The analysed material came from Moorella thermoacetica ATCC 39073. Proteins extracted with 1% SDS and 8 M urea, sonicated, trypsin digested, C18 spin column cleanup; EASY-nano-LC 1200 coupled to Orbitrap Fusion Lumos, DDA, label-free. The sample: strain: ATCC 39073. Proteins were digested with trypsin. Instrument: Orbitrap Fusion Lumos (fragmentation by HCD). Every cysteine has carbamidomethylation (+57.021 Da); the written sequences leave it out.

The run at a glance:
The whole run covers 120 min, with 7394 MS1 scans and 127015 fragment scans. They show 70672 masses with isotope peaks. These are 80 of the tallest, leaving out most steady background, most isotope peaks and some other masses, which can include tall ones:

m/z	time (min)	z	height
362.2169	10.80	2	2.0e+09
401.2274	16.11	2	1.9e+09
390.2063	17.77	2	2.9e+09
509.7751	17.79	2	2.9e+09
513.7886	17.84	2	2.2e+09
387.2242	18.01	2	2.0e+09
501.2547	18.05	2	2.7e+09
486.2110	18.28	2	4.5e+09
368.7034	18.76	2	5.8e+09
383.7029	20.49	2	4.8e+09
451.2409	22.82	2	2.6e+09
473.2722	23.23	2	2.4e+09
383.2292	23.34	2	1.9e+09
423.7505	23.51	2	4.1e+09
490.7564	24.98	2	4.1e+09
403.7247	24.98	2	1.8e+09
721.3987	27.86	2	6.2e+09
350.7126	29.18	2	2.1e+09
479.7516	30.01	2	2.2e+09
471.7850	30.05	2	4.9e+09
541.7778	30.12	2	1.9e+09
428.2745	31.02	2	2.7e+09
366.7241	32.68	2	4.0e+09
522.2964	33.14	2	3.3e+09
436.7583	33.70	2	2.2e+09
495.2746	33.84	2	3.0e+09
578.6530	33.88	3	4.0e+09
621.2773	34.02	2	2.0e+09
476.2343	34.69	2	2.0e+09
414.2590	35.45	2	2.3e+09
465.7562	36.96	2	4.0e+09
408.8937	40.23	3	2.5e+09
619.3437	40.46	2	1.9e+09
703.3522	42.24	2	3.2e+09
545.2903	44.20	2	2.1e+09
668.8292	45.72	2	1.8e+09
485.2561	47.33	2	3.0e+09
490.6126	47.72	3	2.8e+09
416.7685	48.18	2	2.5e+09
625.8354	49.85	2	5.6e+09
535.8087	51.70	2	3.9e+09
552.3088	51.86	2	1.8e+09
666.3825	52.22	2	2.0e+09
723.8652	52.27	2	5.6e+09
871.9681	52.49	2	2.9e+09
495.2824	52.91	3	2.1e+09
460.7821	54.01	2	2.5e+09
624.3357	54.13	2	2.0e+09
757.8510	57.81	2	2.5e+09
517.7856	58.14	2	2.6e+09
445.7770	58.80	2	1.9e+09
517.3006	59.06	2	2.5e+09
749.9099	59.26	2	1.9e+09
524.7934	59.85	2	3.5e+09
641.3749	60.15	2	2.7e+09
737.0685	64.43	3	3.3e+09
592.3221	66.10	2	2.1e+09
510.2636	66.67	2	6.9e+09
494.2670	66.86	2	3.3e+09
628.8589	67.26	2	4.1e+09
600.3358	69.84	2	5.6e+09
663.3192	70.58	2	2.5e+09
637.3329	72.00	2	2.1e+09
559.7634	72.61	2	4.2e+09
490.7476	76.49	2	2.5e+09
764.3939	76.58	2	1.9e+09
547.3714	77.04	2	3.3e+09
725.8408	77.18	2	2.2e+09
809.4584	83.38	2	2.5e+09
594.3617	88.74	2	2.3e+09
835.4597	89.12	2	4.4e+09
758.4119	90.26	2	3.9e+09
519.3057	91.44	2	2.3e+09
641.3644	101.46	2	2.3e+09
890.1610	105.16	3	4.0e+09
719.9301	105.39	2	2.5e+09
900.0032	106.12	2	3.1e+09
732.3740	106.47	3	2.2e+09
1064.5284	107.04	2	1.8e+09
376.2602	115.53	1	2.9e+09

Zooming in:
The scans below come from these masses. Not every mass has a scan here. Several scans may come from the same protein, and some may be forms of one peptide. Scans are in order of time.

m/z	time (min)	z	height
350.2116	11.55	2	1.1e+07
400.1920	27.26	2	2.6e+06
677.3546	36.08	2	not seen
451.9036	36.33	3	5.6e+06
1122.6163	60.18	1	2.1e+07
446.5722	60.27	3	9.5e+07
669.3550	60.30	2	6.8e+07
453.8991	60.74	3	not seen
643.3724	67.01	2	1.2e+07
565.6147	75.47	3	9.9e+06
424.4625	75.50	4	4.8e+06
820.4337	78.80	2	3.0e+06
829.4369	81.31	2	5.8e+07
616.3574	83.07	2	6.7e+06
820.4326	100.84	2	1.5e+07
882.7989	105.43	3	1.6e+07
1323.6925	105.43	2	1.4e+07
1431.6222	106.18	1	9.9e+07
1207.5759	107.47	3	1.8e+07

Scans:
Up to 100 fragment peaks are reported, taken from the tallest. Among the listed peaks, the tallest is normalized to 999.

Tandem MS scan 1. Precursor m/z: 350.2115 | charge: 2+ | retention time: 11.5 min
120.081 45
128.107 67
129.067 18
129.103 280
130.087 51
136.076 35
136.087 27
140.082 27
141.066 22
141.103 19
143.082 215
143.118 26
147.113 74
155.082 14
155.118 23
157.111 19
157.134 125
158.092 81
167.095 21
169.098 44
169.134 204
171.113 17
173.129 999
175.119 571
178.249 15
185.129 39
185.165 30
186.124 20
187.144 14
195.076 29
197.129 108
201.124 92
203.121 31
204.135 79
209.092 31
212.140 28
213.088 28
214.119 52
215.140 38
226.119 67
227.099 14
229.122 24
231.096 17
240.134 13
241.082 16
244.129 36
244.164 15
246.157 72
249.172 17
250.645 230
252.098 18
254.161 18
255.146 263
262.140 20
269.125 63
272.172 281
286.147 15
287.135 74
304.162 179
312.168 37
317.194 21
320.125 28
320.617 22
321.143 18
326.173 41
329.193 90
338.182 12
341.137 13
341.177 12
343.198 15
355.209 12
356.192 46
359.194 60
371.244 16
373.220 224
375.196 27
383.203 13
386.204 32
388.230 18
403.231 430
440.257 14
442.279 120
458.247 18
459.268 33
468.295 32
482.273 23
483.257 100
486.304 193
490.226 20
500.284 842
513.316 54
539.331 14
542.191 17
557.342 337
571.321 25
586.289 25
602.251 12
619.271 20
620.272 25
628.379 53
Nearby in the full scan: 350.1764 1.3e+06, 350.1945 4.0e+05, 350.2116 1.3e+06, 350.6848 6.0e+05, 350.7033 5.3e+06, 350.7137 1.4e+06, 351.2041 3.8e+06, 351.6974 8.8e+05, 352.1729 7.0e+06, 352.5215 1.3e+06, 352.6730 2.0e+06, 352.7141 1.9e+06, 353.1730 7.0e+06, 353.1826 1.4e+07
Likeliest peptide: AAALTPR
Conf.: tentative
Could also be: AAAITPR (tentative)
These differ only by I and L, which have the same mass.
From: Histidinol-phosphate aminotransferase (hisC, Q2RL44) (or a close relative)
Labelled peaks, assuming the first:
- b2, 143.082
- y1-NH3, 158.092
- y1, 175.119
- a3, 186.124
- b3, 214.119
- y2-H2O, 254.161
- y2-NH3, 255.146
- y2, 272.172
- y3-H2O, 355.209
- y3-NH3, 356.192
- y3, 373.220
- y4-H2O, 468.295
- y4, 486.304
- y5-H2O, 539.331
- y5, 557.342
- y6, 628.379

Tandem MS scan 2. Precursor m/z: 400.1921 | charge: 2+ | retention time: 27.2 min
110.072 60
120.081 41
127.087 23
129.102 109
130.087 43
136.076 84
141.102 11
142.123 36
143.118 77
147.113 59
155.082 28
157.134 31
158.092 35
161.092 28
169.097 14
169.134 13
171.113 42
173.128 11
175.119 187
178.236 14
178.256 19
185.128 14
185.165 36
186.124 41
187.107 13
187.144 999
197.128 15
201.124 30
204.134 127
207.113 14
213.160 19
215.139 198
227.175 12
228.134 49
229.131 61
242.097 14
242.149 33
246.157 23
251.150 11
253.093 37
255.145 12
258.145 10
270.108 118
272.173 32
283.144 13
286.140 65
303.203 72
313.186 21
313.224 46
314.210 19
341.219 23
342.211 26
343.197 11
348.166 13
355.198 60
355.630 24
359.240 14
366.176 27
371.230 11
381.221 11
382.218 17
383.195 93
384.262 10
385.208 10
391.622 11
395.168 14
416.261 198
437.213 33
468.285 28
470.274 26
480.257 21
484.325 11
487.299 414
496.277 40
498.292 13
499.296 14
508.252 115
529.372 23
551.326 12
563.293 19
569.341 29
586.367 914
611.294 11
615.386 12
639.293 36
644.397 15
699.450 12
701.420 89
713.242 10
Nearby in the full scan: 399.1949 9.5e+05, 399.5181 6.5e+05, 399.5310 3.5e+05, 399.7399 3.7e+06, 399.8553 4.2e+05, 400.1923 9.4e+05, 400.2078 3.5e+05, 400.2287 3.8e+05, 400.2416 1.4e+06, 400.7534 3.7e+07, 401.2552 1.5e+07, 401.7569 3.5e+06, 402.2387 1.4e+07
Likeliest peptide: HDLAAMAA
Conf.: tentative
From: Histidinol-phosphate aminotransferase (hisC, Q2RL44), if the peptide is right
Labelled peaks:
- imm(H), 110.072
- y2, 161.092
- b2, 253.093
- b3-H2O, 348.166
- b3, 366.176
- b4, 437.213
- a5, 480.257
- b5, 508.252
- a6, 611.294
- b6, 639.293

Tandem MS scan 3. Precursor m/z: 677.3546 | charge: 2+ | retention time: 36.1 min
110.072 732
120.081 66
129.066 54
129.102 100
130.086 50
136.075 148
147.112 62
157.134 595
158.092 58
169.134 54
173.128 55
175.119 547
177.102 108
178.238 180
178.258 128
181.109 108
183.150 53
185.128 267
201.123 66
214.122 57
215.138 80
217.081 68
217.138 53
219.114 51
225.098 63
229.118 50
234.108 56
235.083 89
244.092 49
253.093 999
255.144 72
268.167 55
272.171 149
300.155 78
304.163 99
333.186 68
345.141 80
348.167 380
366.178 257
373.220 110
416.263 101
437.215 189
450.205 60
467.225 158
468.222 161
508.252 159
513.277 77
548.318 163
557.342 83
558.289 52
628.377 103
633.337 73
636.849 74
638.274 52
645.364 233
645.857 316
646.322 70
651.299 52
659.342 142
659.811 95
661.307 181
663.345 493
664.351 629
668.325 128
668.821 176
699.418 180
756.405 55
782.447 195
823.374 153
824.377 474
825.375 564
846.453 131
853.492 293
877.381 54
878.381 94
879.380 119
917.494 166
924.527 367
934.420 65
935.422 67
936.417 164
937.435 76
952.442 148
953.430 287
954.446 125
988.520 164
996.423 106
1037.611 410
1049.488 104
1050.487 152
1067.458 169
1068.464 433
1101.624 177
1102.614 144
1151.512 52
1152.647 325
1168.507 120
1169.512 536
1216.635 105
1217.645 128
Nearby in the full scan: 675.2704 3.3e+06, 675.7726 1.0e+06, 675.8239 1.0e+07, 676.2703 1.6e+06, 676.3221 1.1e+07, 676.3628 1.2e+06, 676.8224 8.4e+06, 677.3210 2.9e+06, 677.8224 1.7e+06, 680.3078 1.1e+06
Likeliest peptide: HDLAAM[Oxidation]AAAITPR
Conf.: confident
From: Histidinol-phosphate aminotransferase (hisC, Q2RL44)
Labelled peaks:
- imm(H), 110.072
- y1-NH3, 158.092
- y1, 175.119
- a2, 225.098
- b2-H2O, 235.083
- b2, 253.093
- y2-NH3, 255.144
- y2, 272.171
- internal DLA, 300.155
- b3-H2O, 348.167
- b3, 366.178
- y3, 373.220
- b4, 437.215
- b5, 508.252
- y5, 557.342
- y6, 628.377
- y7, 699.418
- y8, 846.453
- y9-CH4SO, 853.492
- y9, 917.494
- y10-CH4SO, 924.527
- y10, 988.520
- y11-CH4SO, 1037.611
- y11, 1101.624
- y12-CH4SO, 1152.647
- y12, 1216.635
- y12 isotope, 1217.645

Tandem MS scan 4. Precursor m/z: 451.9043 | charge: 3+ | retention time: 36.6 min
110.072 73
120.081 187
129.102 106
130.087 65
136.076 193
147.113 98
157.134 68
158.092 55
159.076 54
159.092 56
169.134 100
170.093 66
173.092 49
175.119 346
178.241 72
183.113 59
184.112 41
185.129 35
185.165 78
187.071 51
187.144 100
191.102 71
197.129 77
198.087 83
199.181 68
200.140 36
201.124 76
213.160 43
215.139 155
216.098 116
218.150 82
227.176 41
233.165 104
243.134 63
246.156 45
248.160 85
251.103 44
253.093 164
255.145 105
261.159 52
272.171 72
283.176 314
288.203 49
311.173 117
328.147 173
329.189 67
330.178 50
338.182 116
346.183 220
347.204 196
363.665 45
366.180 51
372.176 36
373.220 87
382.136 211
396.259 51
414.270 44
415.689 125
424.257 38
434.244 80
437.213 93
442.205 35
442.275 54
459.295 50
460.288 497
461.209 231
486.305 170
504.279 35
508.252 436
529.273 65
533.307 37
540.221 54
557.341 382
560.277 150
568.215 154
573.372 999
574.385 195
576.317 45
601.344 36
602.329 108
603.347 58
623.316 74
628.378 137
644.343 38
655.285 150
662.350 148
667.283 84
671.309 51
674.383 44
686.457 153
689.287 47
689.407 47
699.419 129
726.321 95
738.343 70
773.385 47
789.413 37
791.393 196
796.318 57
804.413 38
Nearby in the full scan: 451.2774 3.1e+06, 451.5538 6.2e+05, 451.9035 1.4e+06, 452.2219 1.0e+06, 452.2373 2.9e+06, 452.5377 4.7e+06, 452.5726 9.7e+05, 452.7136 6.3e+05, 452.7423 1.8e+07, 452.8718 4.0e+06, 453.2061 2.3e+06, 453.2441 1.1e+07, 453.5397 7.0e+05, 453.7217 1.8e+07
Same neutral mass as scan 3, at another charge. Shared peaks include that scan's b4, b5, y1, y2, y3, y5, y6 and y7.
Likeliest peptide: HDLAAM[Oxidation]AAAITPR
Conf.: confident
From: Histidinol-phosphate aminotransferase (hisC, Q2RL44)
Labelled peaks:
- imm(H), 110.072
- y1-NH3, 158.092
- y1, 175.119
- b2, 253.093
- y2-NH3, 255.145
- y2, 272.171
- b6²⁺, 328.147
- y10³⁺, 330.178
- a3, 338.182
- b7²⁺, 363.665
- b3, 366.180
- y3, 373.220
- b4, 437.213
- y4, 486.305
- b5, 508.252
- y5, 557.341
- y6, 628.378
- b6, 655.285
- y7, 699.419
- b7, 726.321
Apparently also in the isolation window: IEEVWTK, charge 2, m/z 452.74; its peaks: y1 147.113, b2 243.134, y2 248.160, b3 372.176, y4 533.307, y5 662.350, y6 791.393

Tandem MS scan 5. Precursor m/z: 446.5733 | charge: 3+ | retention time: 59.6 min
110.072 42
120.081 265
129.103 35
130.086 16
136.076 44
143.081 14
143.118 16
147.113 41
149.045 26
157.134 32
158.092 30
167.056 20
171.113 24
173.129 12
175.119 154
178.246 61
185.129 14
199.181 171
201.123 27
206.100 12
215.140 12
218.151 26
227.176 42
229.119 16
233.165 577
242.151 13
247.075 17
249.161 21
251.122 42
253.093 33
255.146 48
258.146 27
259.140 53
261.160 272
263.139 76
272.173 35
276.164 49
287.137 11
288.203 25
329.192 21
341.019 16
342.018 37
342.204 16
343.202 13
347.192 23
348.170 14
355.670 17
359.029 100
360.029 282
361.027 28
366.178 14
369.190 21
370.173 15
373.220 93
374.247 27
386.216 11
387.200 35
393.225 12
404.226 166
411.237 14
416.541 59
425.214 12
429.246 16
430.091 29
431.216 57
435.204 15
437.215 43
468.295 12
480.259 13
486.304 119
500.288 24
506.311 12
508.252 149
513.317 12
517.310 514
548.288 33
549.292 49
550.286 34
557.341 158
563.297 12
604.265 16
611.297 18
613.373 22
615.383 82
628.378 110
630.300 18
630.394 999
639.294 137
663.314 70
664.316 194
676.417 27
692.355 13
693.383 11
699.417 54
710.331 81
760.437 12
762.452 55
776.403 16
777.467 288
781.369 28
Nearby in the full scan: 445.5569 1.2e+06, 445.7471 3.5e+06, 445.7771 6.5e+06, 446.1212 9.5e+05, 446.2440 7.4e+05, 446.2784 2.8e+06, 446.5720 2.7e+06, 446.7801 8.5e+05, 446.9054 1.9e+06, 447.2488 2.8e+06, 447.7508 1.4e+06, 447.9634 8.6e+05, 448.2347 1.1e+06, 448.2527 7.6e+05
Compared with scan 4, this peptide measures about 15.99 Da lighter. The peaks in common include scan 4's b5, y1, y2, y3, y4, y5, y6 and y7. Moved by the same mass, divided by the ion's charge: that scan's b6 to 639.294, b7 to 710.331, b7²⁺ to 355.670.
Likeliest peptide: HDLAAMAAAITPR
Conf.: confident
From: Histidinol-phosphate aminotransferase (hisC, Q2RL44)
Labelled peaks:
- imm(H), 110.072
- y1-NH3, 158.092
- y1, 175.119
- b2, 253.093
- y2-NH3, 255.146
- y2, 272.173
- b3-H2O, 348.170
- b7²⁺, 355.670
- b3, 366.178
- y3, 373.220
- b4, 437.215
- y4-H2O, 468.295
- a5, 480.259
- y4, 486.304
- b5, 508.252
- y5, 557.341
- a6, 611.297
- y6, 628.378
- b6, 639.294
- y7, 699.417
- b7, 710.331
- b8, 781.369
Apparently also in the isolation window: LLDLMER, charge 2, m/z 445.24; its peaks: b2 227.176, b3 342.204, y3 435.204, y4 548.288, y5 663.314, y6 776.403

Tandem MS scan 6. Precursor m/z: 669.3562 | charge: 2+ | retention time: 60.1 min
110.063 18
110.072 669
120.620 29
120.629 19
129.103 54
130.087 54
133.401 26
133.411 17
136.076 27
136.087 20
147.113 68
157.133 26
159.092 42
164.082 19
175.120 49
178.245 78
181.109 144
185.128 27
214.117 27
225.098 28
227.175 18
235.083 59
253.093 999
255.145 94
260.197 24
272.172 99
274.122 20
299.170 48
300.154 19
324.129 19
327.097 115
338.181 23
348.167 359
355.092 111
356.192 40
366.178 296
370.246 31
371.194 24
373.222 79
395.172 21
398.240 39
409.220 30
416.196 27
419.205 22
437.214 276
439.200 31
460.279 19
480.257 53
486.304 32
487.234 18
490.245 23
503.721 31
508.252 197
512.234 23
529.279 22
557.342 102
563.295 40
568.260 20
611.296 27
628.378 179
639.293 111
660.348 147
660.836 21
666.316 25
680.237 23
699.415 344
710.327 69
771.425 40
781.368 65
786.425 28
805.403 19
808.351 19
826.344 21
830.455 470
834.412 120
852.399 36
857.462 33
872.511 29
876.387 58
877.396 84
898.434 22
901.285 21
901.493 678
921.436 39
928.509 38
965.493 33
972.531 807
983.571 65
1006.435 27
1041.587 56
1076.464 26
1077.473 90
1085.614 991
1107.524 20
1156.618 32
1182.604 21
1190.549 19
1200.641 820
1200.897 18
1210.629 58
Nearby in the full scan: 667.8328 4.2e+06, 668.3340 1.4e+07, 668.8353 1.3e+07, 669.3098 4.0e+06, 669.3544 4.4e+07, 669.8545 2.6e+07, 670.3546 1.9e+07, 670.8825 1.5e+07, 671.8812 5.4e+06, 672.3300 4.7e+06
Same neutral mass as scan 5, in a different charge state and at about the same time. Shared peaks include scan 5's b8, y1, y2, y3, y4, y5, y6 and y7.
Likeliest peptide: HDLAAMAAAITPR
Conf.: confident
From: Histidinol-phosphate aminotransferase (hisC, Q2RL44)
Labelled peaks:
- imm(H), 110.072
- internal LA-CO, 157.133
- y1, 175.120
- internal LA, 185.128
- internal AAA, 214.117
- a2, 225.098
- b2-H2O, 235.083
- b2, 253.093
- y2-NH3, 255.145
- y2, 272.172
- internal AAM, 274.122
- internal DLA, 300.154
- a3, 338.181
- b3-H2O, 348.167
- y3-NH3, 356.192
- b3, 366.178
- internal DLAA, 371.194
- y3, 373.222
- a4, 409.220
- b4-H2O, 419.205
- b4, 437.214
- a5, 480.257
- y4, 486.304
- b5-H2O, 490.245
- b5, 508.252
- y5, 557.342
- a6, 611.296
- y6, 628.378
- b6, 639.293
- prec-H2O²⁺, 660.348
- prec-NH3²⁺, 660.836
- y7, 699.415
- b7, 710.327
- b8, 781.368
- y8, 830.455
- b9, 852.399
- y9, 901.493
- b10, 965.493
- y10, 972.531
- y11, 1085.614
- y12, 1200.641

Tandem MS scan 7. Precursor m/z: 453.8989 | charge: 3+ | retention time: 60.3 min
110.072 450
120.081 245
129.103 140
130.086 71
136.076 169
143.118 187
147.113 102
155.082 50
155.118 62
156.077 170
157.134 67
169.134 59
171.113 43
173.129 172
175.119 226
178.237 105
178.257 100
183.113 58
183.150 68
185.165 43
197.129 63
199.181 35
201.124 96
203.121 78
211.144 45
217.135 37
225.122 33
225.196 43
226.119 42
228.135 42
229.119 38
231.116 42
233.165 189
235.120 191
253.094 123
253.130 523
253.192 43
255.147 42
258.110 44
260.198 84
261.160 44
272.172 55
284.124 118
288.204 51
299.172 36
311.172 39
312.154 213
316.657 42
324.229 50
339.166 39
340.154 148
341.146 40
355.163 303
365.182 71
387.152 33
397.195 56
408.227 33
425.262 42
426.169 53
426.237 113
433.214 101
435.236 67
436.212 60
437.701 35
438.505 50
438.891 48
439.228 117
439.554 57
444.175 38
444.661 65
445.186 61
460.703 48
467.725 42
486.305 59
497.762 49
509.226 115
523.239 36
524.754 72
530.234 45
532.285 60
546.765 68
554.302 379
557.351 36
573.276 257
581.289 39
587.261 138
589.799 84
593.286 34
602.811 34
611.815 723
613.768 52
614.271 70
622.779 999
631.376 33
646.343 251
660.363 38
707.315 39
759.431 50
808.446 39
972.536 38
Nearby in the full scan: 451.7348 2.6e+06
Likeliest peptide: unknown

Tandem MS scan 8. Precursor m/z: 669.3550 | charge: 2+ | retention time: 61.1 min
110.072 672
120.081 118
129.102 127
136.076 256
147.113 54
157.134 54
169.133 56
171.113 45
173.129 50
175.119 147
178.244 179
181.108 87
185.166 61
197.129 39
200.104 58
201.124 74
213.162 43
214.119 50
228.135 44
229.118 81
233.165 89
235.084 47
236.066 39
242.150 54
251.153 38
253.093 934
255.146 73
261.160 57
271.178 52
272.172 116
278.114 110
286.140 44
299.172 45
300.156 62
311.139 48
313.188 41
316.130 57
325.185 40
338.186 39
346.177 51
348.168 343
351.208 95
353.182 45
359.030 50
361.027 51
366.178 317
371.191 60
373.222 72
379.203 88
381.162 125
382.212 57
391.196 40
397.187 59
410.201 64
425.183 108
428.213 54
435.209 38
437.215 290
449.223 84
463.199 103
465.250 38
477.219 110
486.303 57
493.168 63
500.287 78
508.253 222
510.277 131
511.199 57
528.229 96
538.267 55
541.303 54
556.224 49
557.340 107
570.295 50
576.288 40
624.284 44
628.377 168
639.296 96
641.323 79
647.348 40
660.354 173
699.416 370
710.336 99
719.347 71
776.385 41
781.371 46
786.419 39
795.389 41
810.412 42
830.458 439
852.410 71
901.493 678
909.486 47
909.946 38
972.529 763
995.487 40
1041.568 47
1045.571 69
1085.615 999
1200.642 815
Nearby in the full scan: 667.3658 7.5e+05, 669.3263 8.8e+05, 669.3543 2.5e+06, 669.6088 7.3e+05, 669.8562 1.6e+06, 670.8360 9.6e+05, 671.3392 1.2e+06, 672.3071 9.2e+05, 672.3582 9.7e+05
The same precursor as scan 6. Shared peaks include that scan's y5, y6, y7, y8, y9, y10, y11 and y12.
Likeliest peptide: HDLAAMAAAITPR
Conf.: confident
From: Histidinol-phosphate aminotransferase (hisC, Q2RL44)
Labelled peaks:
- imm(H), 110.072
- y1, 175.119
- internal DL-CO, 201.124
- internal AAA, 214.119
- internal DL, 229.118
- b2-H2O, 235.084
- b2, 253.093
- y2-NH3, 255.146
- y2, 272.172
- internal DLA, 300.156
- a3, 338.186
- b3-H2O, 348.168
- b3, 366.178
- internal DLAA, 371.191
- y3, 373.222
- b4, 437.215
- y4, 486.303
- b5, 508.253
- y5, 557.340
- y6, 628.377
- b6, 639.296
- prec-H2O²⁺, 660.354
- y7, 699.416
- b7, 710.336
- b8, 781.371
- y8, 830.458
- b9, 852.410
- y9, 901.493
- y10, 972.529
- y11, 1085.615
- y12, 1200.642

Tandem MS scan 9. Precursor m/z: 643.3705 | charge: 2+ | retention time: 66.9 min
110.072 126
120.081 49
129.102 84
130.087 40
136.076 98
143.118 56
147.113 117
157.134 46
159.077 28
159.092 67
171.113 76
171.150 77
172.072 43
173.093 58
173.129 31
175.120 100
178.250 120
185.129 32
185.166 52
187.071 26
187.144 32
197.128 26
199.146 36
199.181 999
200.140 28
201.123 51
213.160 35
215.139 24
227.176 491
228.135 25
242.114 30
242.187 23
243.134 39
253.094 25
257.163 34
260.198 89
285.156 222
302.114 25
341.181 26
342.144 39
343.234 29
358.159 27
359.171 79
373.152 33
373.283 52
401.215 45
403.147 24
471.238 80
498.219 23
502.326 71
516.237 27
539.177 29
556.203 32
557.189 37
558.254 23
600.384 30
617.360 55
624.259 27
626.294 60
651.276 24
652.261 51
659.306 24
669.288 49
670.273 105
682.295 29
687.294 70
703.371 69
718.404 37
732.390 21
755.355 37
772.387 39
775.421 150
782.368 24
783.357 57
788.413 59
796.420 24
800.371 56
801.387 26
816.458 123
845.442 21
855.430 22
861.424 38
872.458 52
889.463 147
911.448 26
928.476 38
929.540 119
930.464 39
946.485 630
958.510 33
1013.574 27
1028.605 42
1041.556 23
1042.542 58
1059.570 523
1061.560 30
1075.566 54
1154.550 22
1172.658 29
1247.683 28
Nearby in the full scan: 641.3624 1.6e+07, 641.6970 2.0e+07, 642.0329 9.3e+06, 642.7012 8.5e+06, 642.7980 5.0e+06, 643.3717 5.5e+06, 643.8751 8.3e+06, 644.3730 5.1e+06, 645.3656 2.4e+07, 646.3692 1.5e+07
Likeliest peptide: LIIGNGTDEILK
Conf.: confident
From: Histidinol-phosphate aminotransferase (hisC, Q2RL44)
Labelled peaks:
- y1-H2O, 129.102
- y1-NH3, 130.087
- internal IG-CO, 143.118
- y1, 147.113
- internal GT, 159.077
- internal IG, 171.113
- internal GN, 172.072
- a2, 199.181
- internal EI-CO, 215.139
- b2, 227.176
- y2-H2O, 242.187
- internal EI, 243.134
- y2, 260.198
- internal IGN, 285.156
- internal DEI, 358.159
- y3, 373.283
- internal GTDE, 403.147
- y4, 502.326
- y6, 718.404
- y7, 775.421
- y8, 889.463
- y9-H2O, 928.476
- y9, 946.485
- y10-H2O, 1041.556
- y10-NH3, 1042.542
- y10, 1059.570
- y11, 1172.658

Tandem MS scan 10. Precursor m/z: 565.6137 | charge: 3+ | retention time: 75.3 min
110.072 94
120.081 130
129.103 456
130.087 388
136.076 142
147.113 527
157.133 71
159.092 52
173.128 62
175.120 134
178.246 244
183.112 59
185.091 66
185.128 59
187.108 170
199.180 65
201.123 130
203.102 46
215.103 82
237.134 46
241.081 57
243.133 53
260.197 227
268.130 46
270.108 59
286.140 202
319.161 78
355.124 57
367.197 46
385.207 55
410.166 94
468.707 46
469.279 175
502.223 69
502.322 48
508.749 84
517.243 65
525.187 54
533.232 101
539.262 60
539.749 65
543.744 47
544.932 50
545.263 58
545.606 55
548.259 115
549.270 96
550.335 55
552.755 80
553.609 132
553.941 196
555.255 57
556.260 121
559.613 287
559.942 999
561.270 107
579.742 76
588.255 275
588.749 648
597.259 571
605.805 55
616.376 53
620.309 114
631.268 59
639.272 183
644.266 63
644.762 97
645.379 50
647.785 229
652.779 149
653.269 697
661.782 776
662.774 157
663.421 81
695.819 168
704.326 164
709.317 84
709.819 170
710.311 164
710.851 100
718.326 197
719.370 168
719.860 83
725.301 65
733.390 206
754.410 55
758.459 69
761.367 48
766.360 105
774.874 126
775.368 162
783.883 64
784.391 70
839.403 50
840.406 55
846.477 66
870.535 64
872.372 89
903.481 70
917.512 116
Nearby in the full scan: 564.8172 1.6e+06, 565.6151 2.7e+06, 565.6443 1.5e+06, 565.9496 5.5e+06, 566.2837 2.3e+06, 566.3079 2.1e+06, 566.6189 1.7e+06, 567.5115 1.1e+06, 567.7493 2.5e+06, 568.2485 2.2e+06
Against scan 9, the neutral mass is about 409.09 Da heavier. The peaks in common include scan 9's y1, y2 and y4.
Likeliest peptide: QENLIIGNGTDEILK with a calcium ion in place of two protons (+37.947 Da) (unlocalised)
Conf.: fairly confident
From: Histidinol-phosphate aminotransferase (hisC, Q2RL44)
Labelled peaks:
- y1-H2O, 129.103
- y1-NH3, 130.087
- y1, 147.113
- b2-NH3, 241.081
- y2, 260.197
- b3-NH3, 355.124
- y4, 502.322
- y10²⁺, 549.270
- prec-H2O³⁺, 559.613
- prec-NH3³⁺, 559.942
- y11²⁺, 605.805
- y13-NH3²⁺, 710.851
- y13²⁺, 719.370
- y14-H2O²⁺, 774.874
- y14-NH3²⁺, 775.368
- y14²⁺, 783.883
- y14²⁺ isotope, 784.391

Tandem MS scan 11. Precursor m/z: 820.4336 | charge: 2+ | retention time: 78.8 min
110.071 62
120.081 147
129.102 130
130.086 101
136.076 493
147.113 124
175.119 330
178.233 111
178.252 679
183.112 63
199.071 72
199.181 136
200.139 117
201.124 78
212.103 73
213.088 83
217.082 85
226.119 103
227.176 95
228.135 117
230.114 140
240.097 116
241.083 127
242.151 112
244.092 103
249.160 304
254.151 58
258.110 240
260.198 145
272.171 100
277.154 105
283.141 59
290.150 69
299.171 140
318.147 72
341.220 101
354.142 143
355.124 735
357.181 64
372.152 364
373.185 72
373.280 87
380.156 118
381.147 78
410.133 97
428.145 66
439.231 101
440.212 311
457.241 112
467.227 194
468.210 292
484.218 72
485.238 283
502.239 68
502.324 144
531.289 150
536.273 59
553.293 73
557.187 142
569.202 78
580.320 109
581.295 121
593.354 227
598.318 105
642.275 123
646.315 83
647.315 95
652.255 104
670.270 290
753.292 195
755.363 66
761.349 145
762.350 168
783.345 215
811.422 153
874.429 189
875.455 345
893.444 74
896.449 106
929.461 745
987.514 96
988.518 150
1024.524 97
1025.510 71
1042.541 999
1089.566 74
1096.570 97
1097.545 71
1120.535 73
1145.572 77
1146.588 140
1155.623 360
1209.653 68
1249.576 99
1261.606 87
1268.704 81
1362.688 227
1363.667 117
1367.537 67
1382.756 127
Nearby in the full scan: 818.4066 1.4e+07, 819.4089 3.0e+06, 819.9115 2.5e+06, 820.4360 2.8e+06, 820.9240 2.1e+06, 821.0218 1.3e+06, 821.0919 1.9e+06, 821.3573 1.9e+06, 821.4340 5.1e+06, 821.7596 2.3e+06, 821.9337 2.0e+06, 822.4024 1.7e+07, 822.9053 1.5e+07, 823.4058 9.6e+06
Against scan 10, this peptide measures about 54.97 Da lighter. Shared peaks include scan 10's y1, y2 and y4.
Likeliest peptide: QENLIIGN[Ammonia-loss]GTDEILK
Conf.: leaning
From: Histidinol-phosphate aminotransferase (hisC, Q2RL44), if the peptide is right
Labelled peaks:
- y1-H2O, 129.102
- y1-NH3, 130.086
- y1, 147.113
- internal TD-H2O, 199.071
- internal LI-CO, 199.181
- internal NL-CO, 200.139
- internal TD, 217.082
- internal LI, 227.176
- internal NL, 228.135
- a2, 230.114
- b2-H2O, 240.097
- b2-NH3, 241.083
- internal EN, 244.092
- b2, 258.110
- y2, 260.198
- internal NLI, 341.220
- b3-H2O, 354.142
- b3-NH3, 355.124
- b3, 372.152
- y3, 373.280
- a4, 457.241
- b4-H2O, 467.227
- b4-NH3, 468.210
- b4, 485.238
- y4, 502.324
- b5-H2O, 580.320
- b5-NH3, 581.295
- b5, 598.318
- prec-H2O²⁺, 811.422
- y9, 929.461
- y10-H2O, 1024.524
- y10-NH3, 1025.510
- y10, 1042.541
- b11-H2O, 1120.535
- y11, 1155.623
- b12-H2O, 1249.576
- y12, 1268.704
- y13, 1382.756

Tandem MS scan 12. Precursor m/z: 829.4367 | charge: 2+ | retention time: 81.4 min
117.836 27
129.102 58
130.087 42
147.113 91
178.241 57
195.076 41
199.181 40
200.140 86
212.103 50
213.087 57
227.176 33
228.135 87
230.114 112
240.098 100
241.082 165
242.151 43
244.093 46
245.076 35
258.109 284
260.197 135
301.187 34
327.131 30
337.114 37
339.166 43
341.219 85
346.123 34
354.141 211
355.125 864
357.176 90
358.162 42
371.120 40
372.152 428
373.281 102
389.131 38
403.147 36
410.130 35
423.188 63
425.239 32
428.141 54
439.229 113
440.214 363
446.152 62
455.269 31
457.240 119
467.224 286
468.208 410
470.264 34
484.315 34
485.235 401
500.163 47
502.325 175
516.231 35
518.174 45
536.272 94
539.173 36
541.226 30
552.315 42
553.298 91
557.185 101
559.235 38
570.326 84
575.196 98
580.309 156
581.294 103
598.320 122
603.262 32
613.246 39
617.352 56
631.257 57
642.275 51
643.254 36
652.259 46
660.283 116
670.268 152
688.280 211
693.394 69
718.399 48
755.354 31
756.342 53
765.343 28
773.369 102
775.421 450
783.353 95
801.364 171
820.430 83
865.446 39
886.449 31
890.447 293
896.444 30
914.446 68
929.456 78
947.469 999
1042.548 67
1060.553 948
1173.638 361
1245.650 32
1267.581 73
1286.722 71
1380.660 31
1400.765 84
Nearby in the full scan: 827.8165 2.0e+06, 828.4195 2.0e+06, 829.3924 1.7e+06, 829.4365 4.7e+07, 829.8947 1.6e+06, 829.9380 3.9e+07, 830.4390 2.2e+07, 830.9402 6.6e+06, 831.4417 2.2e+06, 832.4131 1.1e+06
Relative to scan 10, this peptide measures about 36.96 Da lighter. The peaks in common include scan 10's y1, y2 and y4.
Likeliest peptide: QENLIIGN[Deamidated]GTDEILK
Conf.: confident
From: Histidinol-phosphate aminotransferase (hisC, Q2RL44)
Labelled peaks:
- y1-H2O, 129.102
- y1-NH3, 130.087
- y1, 147.113
- internal LI-CO, 199.181
- internal NL-CO, 200.140
- internal LI, 227.176
- internal NL, 228.135
- a2, 230.114
- b2-H2O, 240.098
- b2-NH3, 241.082
- internal EN, 244.093
- internal DE, 245.076
- b2, 258.109
- y2, 260.197
- internal ENL-H2O, 339.166
- internal NLI, 341.219
- internal TDE, 346.123
- b3-H2O, 354.141
- b3-NH3, 355.125
- internal ENL, 357.176
- internal DEI, 358.162
- b3, 372.152
- y3, 373.281
- internal N[Deamidated]GTD, 389.131
- internal GTDE, 403.147
- a4, 457.240
- b4-H2O, 467.224
- b4-NH3, 468.208
- internal ENLI, 470.264
- y4-H2O, 484.315
- b4, 485.235
- y4, 502.325
- a5, 570.326
- b5-H2O, 580.309
- b5-NH3, 581.294
- b5, 598.320
- y5, 617.352
- b6-H2O, 693.394
- y6, 718.399
- y7, 775.421
- prec-H2O²⁺, 820.430
- b8-H2O, 865.446
- y8, 890.447
- y9-H2O, 929.456
- y9, 947.469
- y10-H2O, 1042.548
- y10, 1060.553
- y11, 1173.638
- b12-H2O, 1267.581
- y12, 1286.722
- b13-H2O, 1380.660
- y13, 1400.765

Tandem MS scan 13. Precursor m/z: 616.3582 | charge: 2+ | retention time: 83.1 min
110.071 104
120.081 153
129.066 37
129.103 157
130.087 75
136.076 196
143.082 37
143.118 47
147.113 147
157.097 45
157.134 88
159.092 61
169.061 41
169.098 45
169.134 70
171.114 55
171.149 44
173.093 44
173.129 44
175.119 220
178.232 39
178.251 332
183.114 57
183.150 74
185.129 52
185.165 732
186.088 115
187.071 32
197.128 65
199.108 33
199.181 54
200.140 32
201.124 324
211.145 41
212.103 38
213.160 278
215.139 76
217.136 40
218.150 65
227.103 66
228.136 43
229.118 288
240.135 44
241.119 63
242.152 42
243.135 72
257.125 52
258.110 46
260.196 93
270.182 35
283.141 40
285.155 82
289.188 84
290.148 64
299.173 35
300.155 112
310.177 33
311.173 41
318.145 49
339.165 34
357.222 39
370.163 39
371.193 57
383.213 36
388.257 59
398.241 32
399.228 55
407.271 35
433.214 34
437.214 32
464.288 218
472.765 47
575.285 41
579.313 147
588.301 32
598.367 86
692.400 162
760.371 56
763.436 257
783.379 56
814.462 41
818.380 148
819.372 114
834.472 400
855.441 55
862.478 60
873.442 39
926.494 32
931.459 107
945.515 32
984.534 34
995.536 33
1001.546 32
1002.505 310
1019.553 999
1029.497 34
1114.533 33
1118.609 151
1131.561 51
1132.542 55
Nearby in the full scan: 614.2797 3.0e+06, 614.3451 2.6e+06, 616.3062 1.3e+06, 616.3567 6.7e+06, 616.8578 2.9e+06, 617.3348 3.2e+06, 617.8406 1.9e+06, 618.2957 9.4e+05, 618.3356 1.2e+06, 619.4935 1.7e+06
Likeliest peptide: IVGQAALDGFLK
Conf.: confident
From: Histidinol-phosphate aminotransferase (hisC, Q2RL44)
Labelled peaks:
- imm(F), 120.081
- y1-H2O, 129.103
- y1-NH3, 130.087
- internal AA, 143.082
- y1, 147.113
- internal VG, 157.097
- internal AL-CO, 157.134
- internal AL, 185.129
- a2, 185.165
- internal GQ, 186.088
- internal LD-CO, 201.124
- b2, 213.160
- internal LD, 229.118
- internal GQA, 257.125
- y2, 260.196
- b3, 270.182
- internal VGQ, 285.155
- internal ALD, 300.155
- internal AALD, 371.193
- b4, 398.241
- y3, 407.271
- y4, 464.288
- y9-H2O²⁺, 472.765
- y5, 579.313
- y6, 692.400
- y7, 763.436
- y8, 834.472
- y9-NH3, 945.515
- y10-H2O, 1001.546
- y10, 1019.553
- y11, 1118.609

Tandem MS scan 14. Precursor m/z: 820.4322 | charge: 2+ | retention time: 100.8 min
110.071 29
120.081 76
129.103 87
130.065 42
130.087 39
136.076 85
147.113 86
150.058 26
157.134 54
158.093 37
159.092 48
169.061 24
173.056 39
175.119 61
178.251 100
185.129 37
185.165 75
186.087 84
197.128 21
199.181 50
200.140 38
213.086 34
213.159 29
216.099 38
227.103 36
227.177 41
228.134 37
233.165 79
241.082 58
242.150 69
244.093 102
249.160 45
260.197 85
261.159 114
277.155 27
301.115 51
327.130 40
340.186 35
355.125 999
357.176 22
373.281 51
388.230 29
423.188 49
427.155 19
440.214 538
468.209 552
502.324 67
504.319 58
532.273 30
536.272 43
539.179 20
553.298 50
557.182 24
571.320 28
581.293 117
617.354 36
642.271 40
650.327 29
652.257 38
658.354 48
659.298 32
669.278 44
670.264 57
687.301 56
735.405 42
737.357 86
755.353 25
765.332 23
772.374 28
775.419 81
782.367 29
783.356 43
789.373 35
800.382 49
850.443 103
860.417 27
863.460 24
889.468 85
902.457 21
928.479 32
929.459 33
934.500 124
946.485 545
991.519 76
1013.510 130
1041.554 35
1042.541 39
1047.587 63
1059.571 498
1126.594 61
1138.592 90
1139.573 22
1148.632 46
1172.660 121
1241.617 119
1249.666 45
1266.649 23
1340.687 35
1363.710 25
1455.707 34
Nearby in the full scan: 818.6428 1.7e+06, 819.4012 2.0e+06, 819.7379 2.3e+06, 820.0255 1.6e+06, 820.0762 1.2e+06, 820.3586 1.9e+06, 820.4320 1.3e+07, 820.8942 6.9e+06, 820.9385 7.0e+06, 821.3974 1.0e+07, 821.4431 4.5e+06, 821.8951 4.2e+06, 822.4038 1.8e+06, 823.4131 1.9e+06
Against scan 12, this peptide measures about 18.01 Da lighter. The peaks in common include scan 12's y1, y2, y3, y4, y5 and y7.
Likeliest peptide: [Gln->pyro-Glu]-QENLIIGNGTDEILK
Conf.: confident
From: Histidinol-phosphate aminotransferase (hisC, Q2RL44)
Labelled peaks:
- y1-H2O, 129.103
- y1-NH3, 130.087
- y1, 147.113
- internal LI-CO, 199.181
- internal NL-CO, 200.140
- a2, 213.086
- internal EN-CO, 216.099
- internal LI, 227.177
- internal NL, 228.134
- b2, 241.082
- internal EN, 244.093
- y2, 260.197
- a3, 327.130
- b3, 355.125
- internal ENL, 357.176
- y3, 373.281
- a4, 440.214
- b4, 468.209
- y4, 502.324
- a5, 553.298
- b5, 581.293
- y5, 617.354
- y7, 775.419
- y8, 889.468
- y9-H2O, 928.479
- y9-NH3, 929.459
- y9, 946.485
- y10-H2O, 1041.554
- y10-NH3, 1042.541
- y10, 1059.571
- y11, 1172.660
Apparently also in the isolation window: NADVDLYISFDNVR, charge 2, m/z 820.90; its peaks: y1 175.119, b2 186.087, b3 301.115, y3 388.230, y5 650.327, y6 737.357, y7 850.443, y8 1013.510, y9 1126.594, y10 1241.617, y11 1340.687, y12 1455.707

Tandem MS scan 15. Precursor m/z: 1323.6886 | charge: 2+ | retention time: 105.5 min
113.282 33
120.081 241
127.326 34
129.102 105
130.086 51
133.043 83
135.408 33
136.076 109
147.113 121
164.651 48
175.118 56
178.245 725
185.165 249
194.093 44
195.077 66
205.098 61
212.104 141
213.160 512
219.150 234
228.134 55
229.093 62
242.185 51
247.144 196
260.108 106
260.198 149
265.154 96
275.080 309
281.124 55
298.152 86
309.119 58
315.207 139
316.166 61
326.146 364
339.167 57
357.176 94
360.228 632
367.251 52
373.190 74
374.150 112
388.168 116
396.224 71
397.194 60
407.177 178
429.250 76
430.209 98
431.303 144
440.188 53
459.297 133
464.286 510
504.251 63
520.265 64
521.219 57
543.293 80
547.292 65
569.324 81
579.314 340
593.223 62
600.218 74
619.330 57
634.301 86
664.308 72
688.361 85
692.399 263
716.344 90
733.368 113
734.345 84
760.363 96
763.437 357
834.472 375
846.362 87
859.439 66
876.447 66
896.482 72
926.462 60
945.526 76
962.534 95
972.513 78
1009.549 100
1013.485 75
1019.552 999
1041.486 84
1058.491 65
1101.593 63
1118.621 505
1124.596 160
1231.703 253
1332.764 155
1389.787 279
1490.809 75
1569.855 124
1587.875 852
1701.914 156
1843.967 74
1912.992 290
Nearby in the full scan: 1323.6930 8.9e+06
Likeliest peptide: LVFVCNPNNPTGTIVGQAALDGFLK with an M+1 precursor
Conf.: fairly confident
From: Histidinol-phosphate aminotransferase (hisC, Q2RL44)
Labelled peaks:
- imm(F), 120.081
- y1-H2O, 129.102
- y1-NH3, 130.086
- imm(C(cam)), 133.043
- y1, 147.113
- a2, 185.165
- internal GF, 205.098
- internal NP, 212.104
- b2, 213.160
- internal VF-CO, 219.150
- internal NN, 229.093
- y2-H2O, 242.185
- internal VF, 247.144
- internal VC, 260.108
- y2, 260.198
- internal CN, 275.080
- internal NPN, 326.146
- internal PTGT, 357.176
- b3, 360.228
- internal VCN, 374.150
- internal FVC, 407.177
- a4, 431.303
- internal NPNN, 440.188
- b4, 459.297
- y4, 464.286
- internal FVCN, 521.219
- y5, 579.314
- b5, 619.330
- y6, 692.399
- b6-NH3, 716.344
- b6, 733.368
- y7, 763.437
- y8, 834.472
- b8-H2O, 926.462
- y9, 962.534
- y10, 1019.552
- b9-NH3, 1041.486
- y11-NH3, 1101.593
- y11, 1118.621
- y12, 1231.703
- y13, 1332.764
- y14, 1389.787
- y15, 1490.809
- y16-H2O, 1569.855
- y16, 1587.875
- y17, 1701.914
- y19, 1912.992

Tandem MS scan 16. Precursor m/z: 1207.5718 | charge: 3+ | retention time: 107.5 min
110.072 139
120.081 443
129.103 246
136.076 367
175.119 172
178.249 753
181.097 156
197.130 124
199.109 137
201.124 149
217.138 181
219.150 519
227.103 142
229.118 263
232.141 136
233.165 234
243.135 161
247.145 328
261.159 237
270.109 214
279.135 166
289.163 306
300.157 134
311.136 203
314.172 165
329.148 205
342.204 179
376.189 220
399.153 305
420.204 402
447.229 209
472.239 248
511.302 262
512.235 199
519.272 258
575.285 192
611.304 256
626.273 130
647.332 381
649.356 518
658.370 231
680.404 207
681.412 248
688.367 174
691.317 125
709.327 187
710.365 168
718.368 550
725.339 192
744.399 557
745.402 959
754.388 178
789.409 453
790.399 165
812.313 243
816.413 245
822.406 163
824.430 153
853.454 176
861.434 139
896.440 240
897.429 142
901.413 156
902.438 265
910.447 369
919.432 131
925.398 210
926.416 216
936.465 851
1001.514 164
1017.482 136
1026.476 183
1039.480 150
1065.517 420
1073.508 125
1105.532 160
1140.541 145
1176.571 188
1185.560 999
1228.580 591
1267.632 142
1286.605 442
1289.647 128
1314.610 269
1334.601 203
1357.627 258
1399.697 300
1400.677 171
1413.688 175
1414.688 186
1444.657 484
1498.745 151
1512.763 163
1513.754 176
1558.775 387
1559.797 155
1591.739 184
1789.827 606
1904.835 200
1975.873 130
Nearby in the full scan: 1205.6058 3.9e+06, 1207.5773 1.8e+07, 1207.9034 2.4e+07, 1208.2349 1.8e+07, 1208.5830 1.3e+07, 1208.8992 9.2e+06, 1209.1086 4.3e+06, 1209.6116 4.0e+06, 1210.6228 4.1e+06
Likeliest peptide: MLAETYINPGDEIVVADPTFSEYEFAAQVMGGR
Conf.: confident
From: Histidinol-phosphate aminotransferase (hisC, Q2RL44)
Labelled peaks:
- imm(F), 120.081
- imm(Y), 136.076
- y1, 175.119
- a2, 217.138
- y2, 232.141
- internal PGD, 270.109
- y3, 289.163
- internal LAE, 314.172
- internal EIV, 342.204
- internal PGDE, 399.153
- y4, 420.204
- internal PGDEI, 512.235
- y5, 519.272
- internal PGDEIV, 611.304
- y6, 647.332
- b6-H2O, 691.317
- b6, 709.327
- y7, 718.368
- y8, 789.409
- b7, 822.406
- b8-NH3, 919.432
- y10, 1065.517
- b10-NH3, 1073.508
- y11, 1228.580
- b12, 1334.601
- y12, 1357.627
- y13, 1444.657
- y14, 1591.739
- y16, 1789.827
- y18, 1975.873

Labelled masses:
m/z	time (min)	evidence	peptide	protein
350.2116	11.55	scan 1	AAALTPR (I or L uncertain)	hisC (or a close relative)
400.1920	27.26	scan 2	HDLAAMAA (only a guess)	hisC, if the peptide is right
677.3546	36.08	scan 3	HDLAAM[Oxidation]AAAITPR	hisC
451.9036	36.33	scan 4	HDLAAM[Oxidation]AAAITPR	hisC
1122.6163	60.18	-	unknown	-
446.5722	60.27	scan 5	HDLAAMAAAITPR	hisC
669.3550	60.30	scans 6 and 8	HDLAAMAAAITPR	hisC
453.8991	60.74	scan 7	unknown	-
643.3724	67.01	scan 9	LIIGNGTDEILK	hisC
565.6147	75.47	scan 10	QENLIIGNGTDEILK + a calcium ion in place of two protons (+37.947 Da) (site open)	hisC
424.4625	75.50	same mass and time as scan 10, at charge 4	QENLIIGNGTDEILK and a calcium ion in place of two protons (+37.947 Da), position not fixed by the fragments	hisC
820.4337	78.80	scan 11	QENLIIGN[Ammonia-loss]GTDEILK (uncertain)	hisC, if the peptide is right
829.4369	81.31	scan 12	QENLIIGN[Deamidated]GTDEILK	hisC
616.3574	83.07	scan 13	IVGQAALDGFLK	hisC
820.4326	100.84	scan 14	[Gln->pyro-Glu]-QENLIIGNGTDEILK	hisC
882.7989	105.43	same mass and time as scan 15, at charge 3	LVFVCNPNNPTGTIVGQAALDGFLK with an M+1 precursor	hisC
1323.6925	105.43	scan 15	LVFVCNPNNPTGTIVGQAALDGFLK with an M+1 precursor	hisC
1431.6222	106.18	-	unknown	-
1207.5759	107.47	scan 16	MLAETYINPGDEIVVADPTFSEYEFAAQVMGGR	hisC

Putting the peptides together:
- Scans 1, 3, 4, 5, 6, 8, 9, 10, 12, 13, 14, 15 and 16: 7 peptides of Histidinol-phosphate aminotransferase (hisC, Q2RL44). These scans cover residues 106-153, 164-176 and 179-203 of its 386 residues. 1 of the peptides could also come from a close relative. Scans 2 and 11 may belong here too.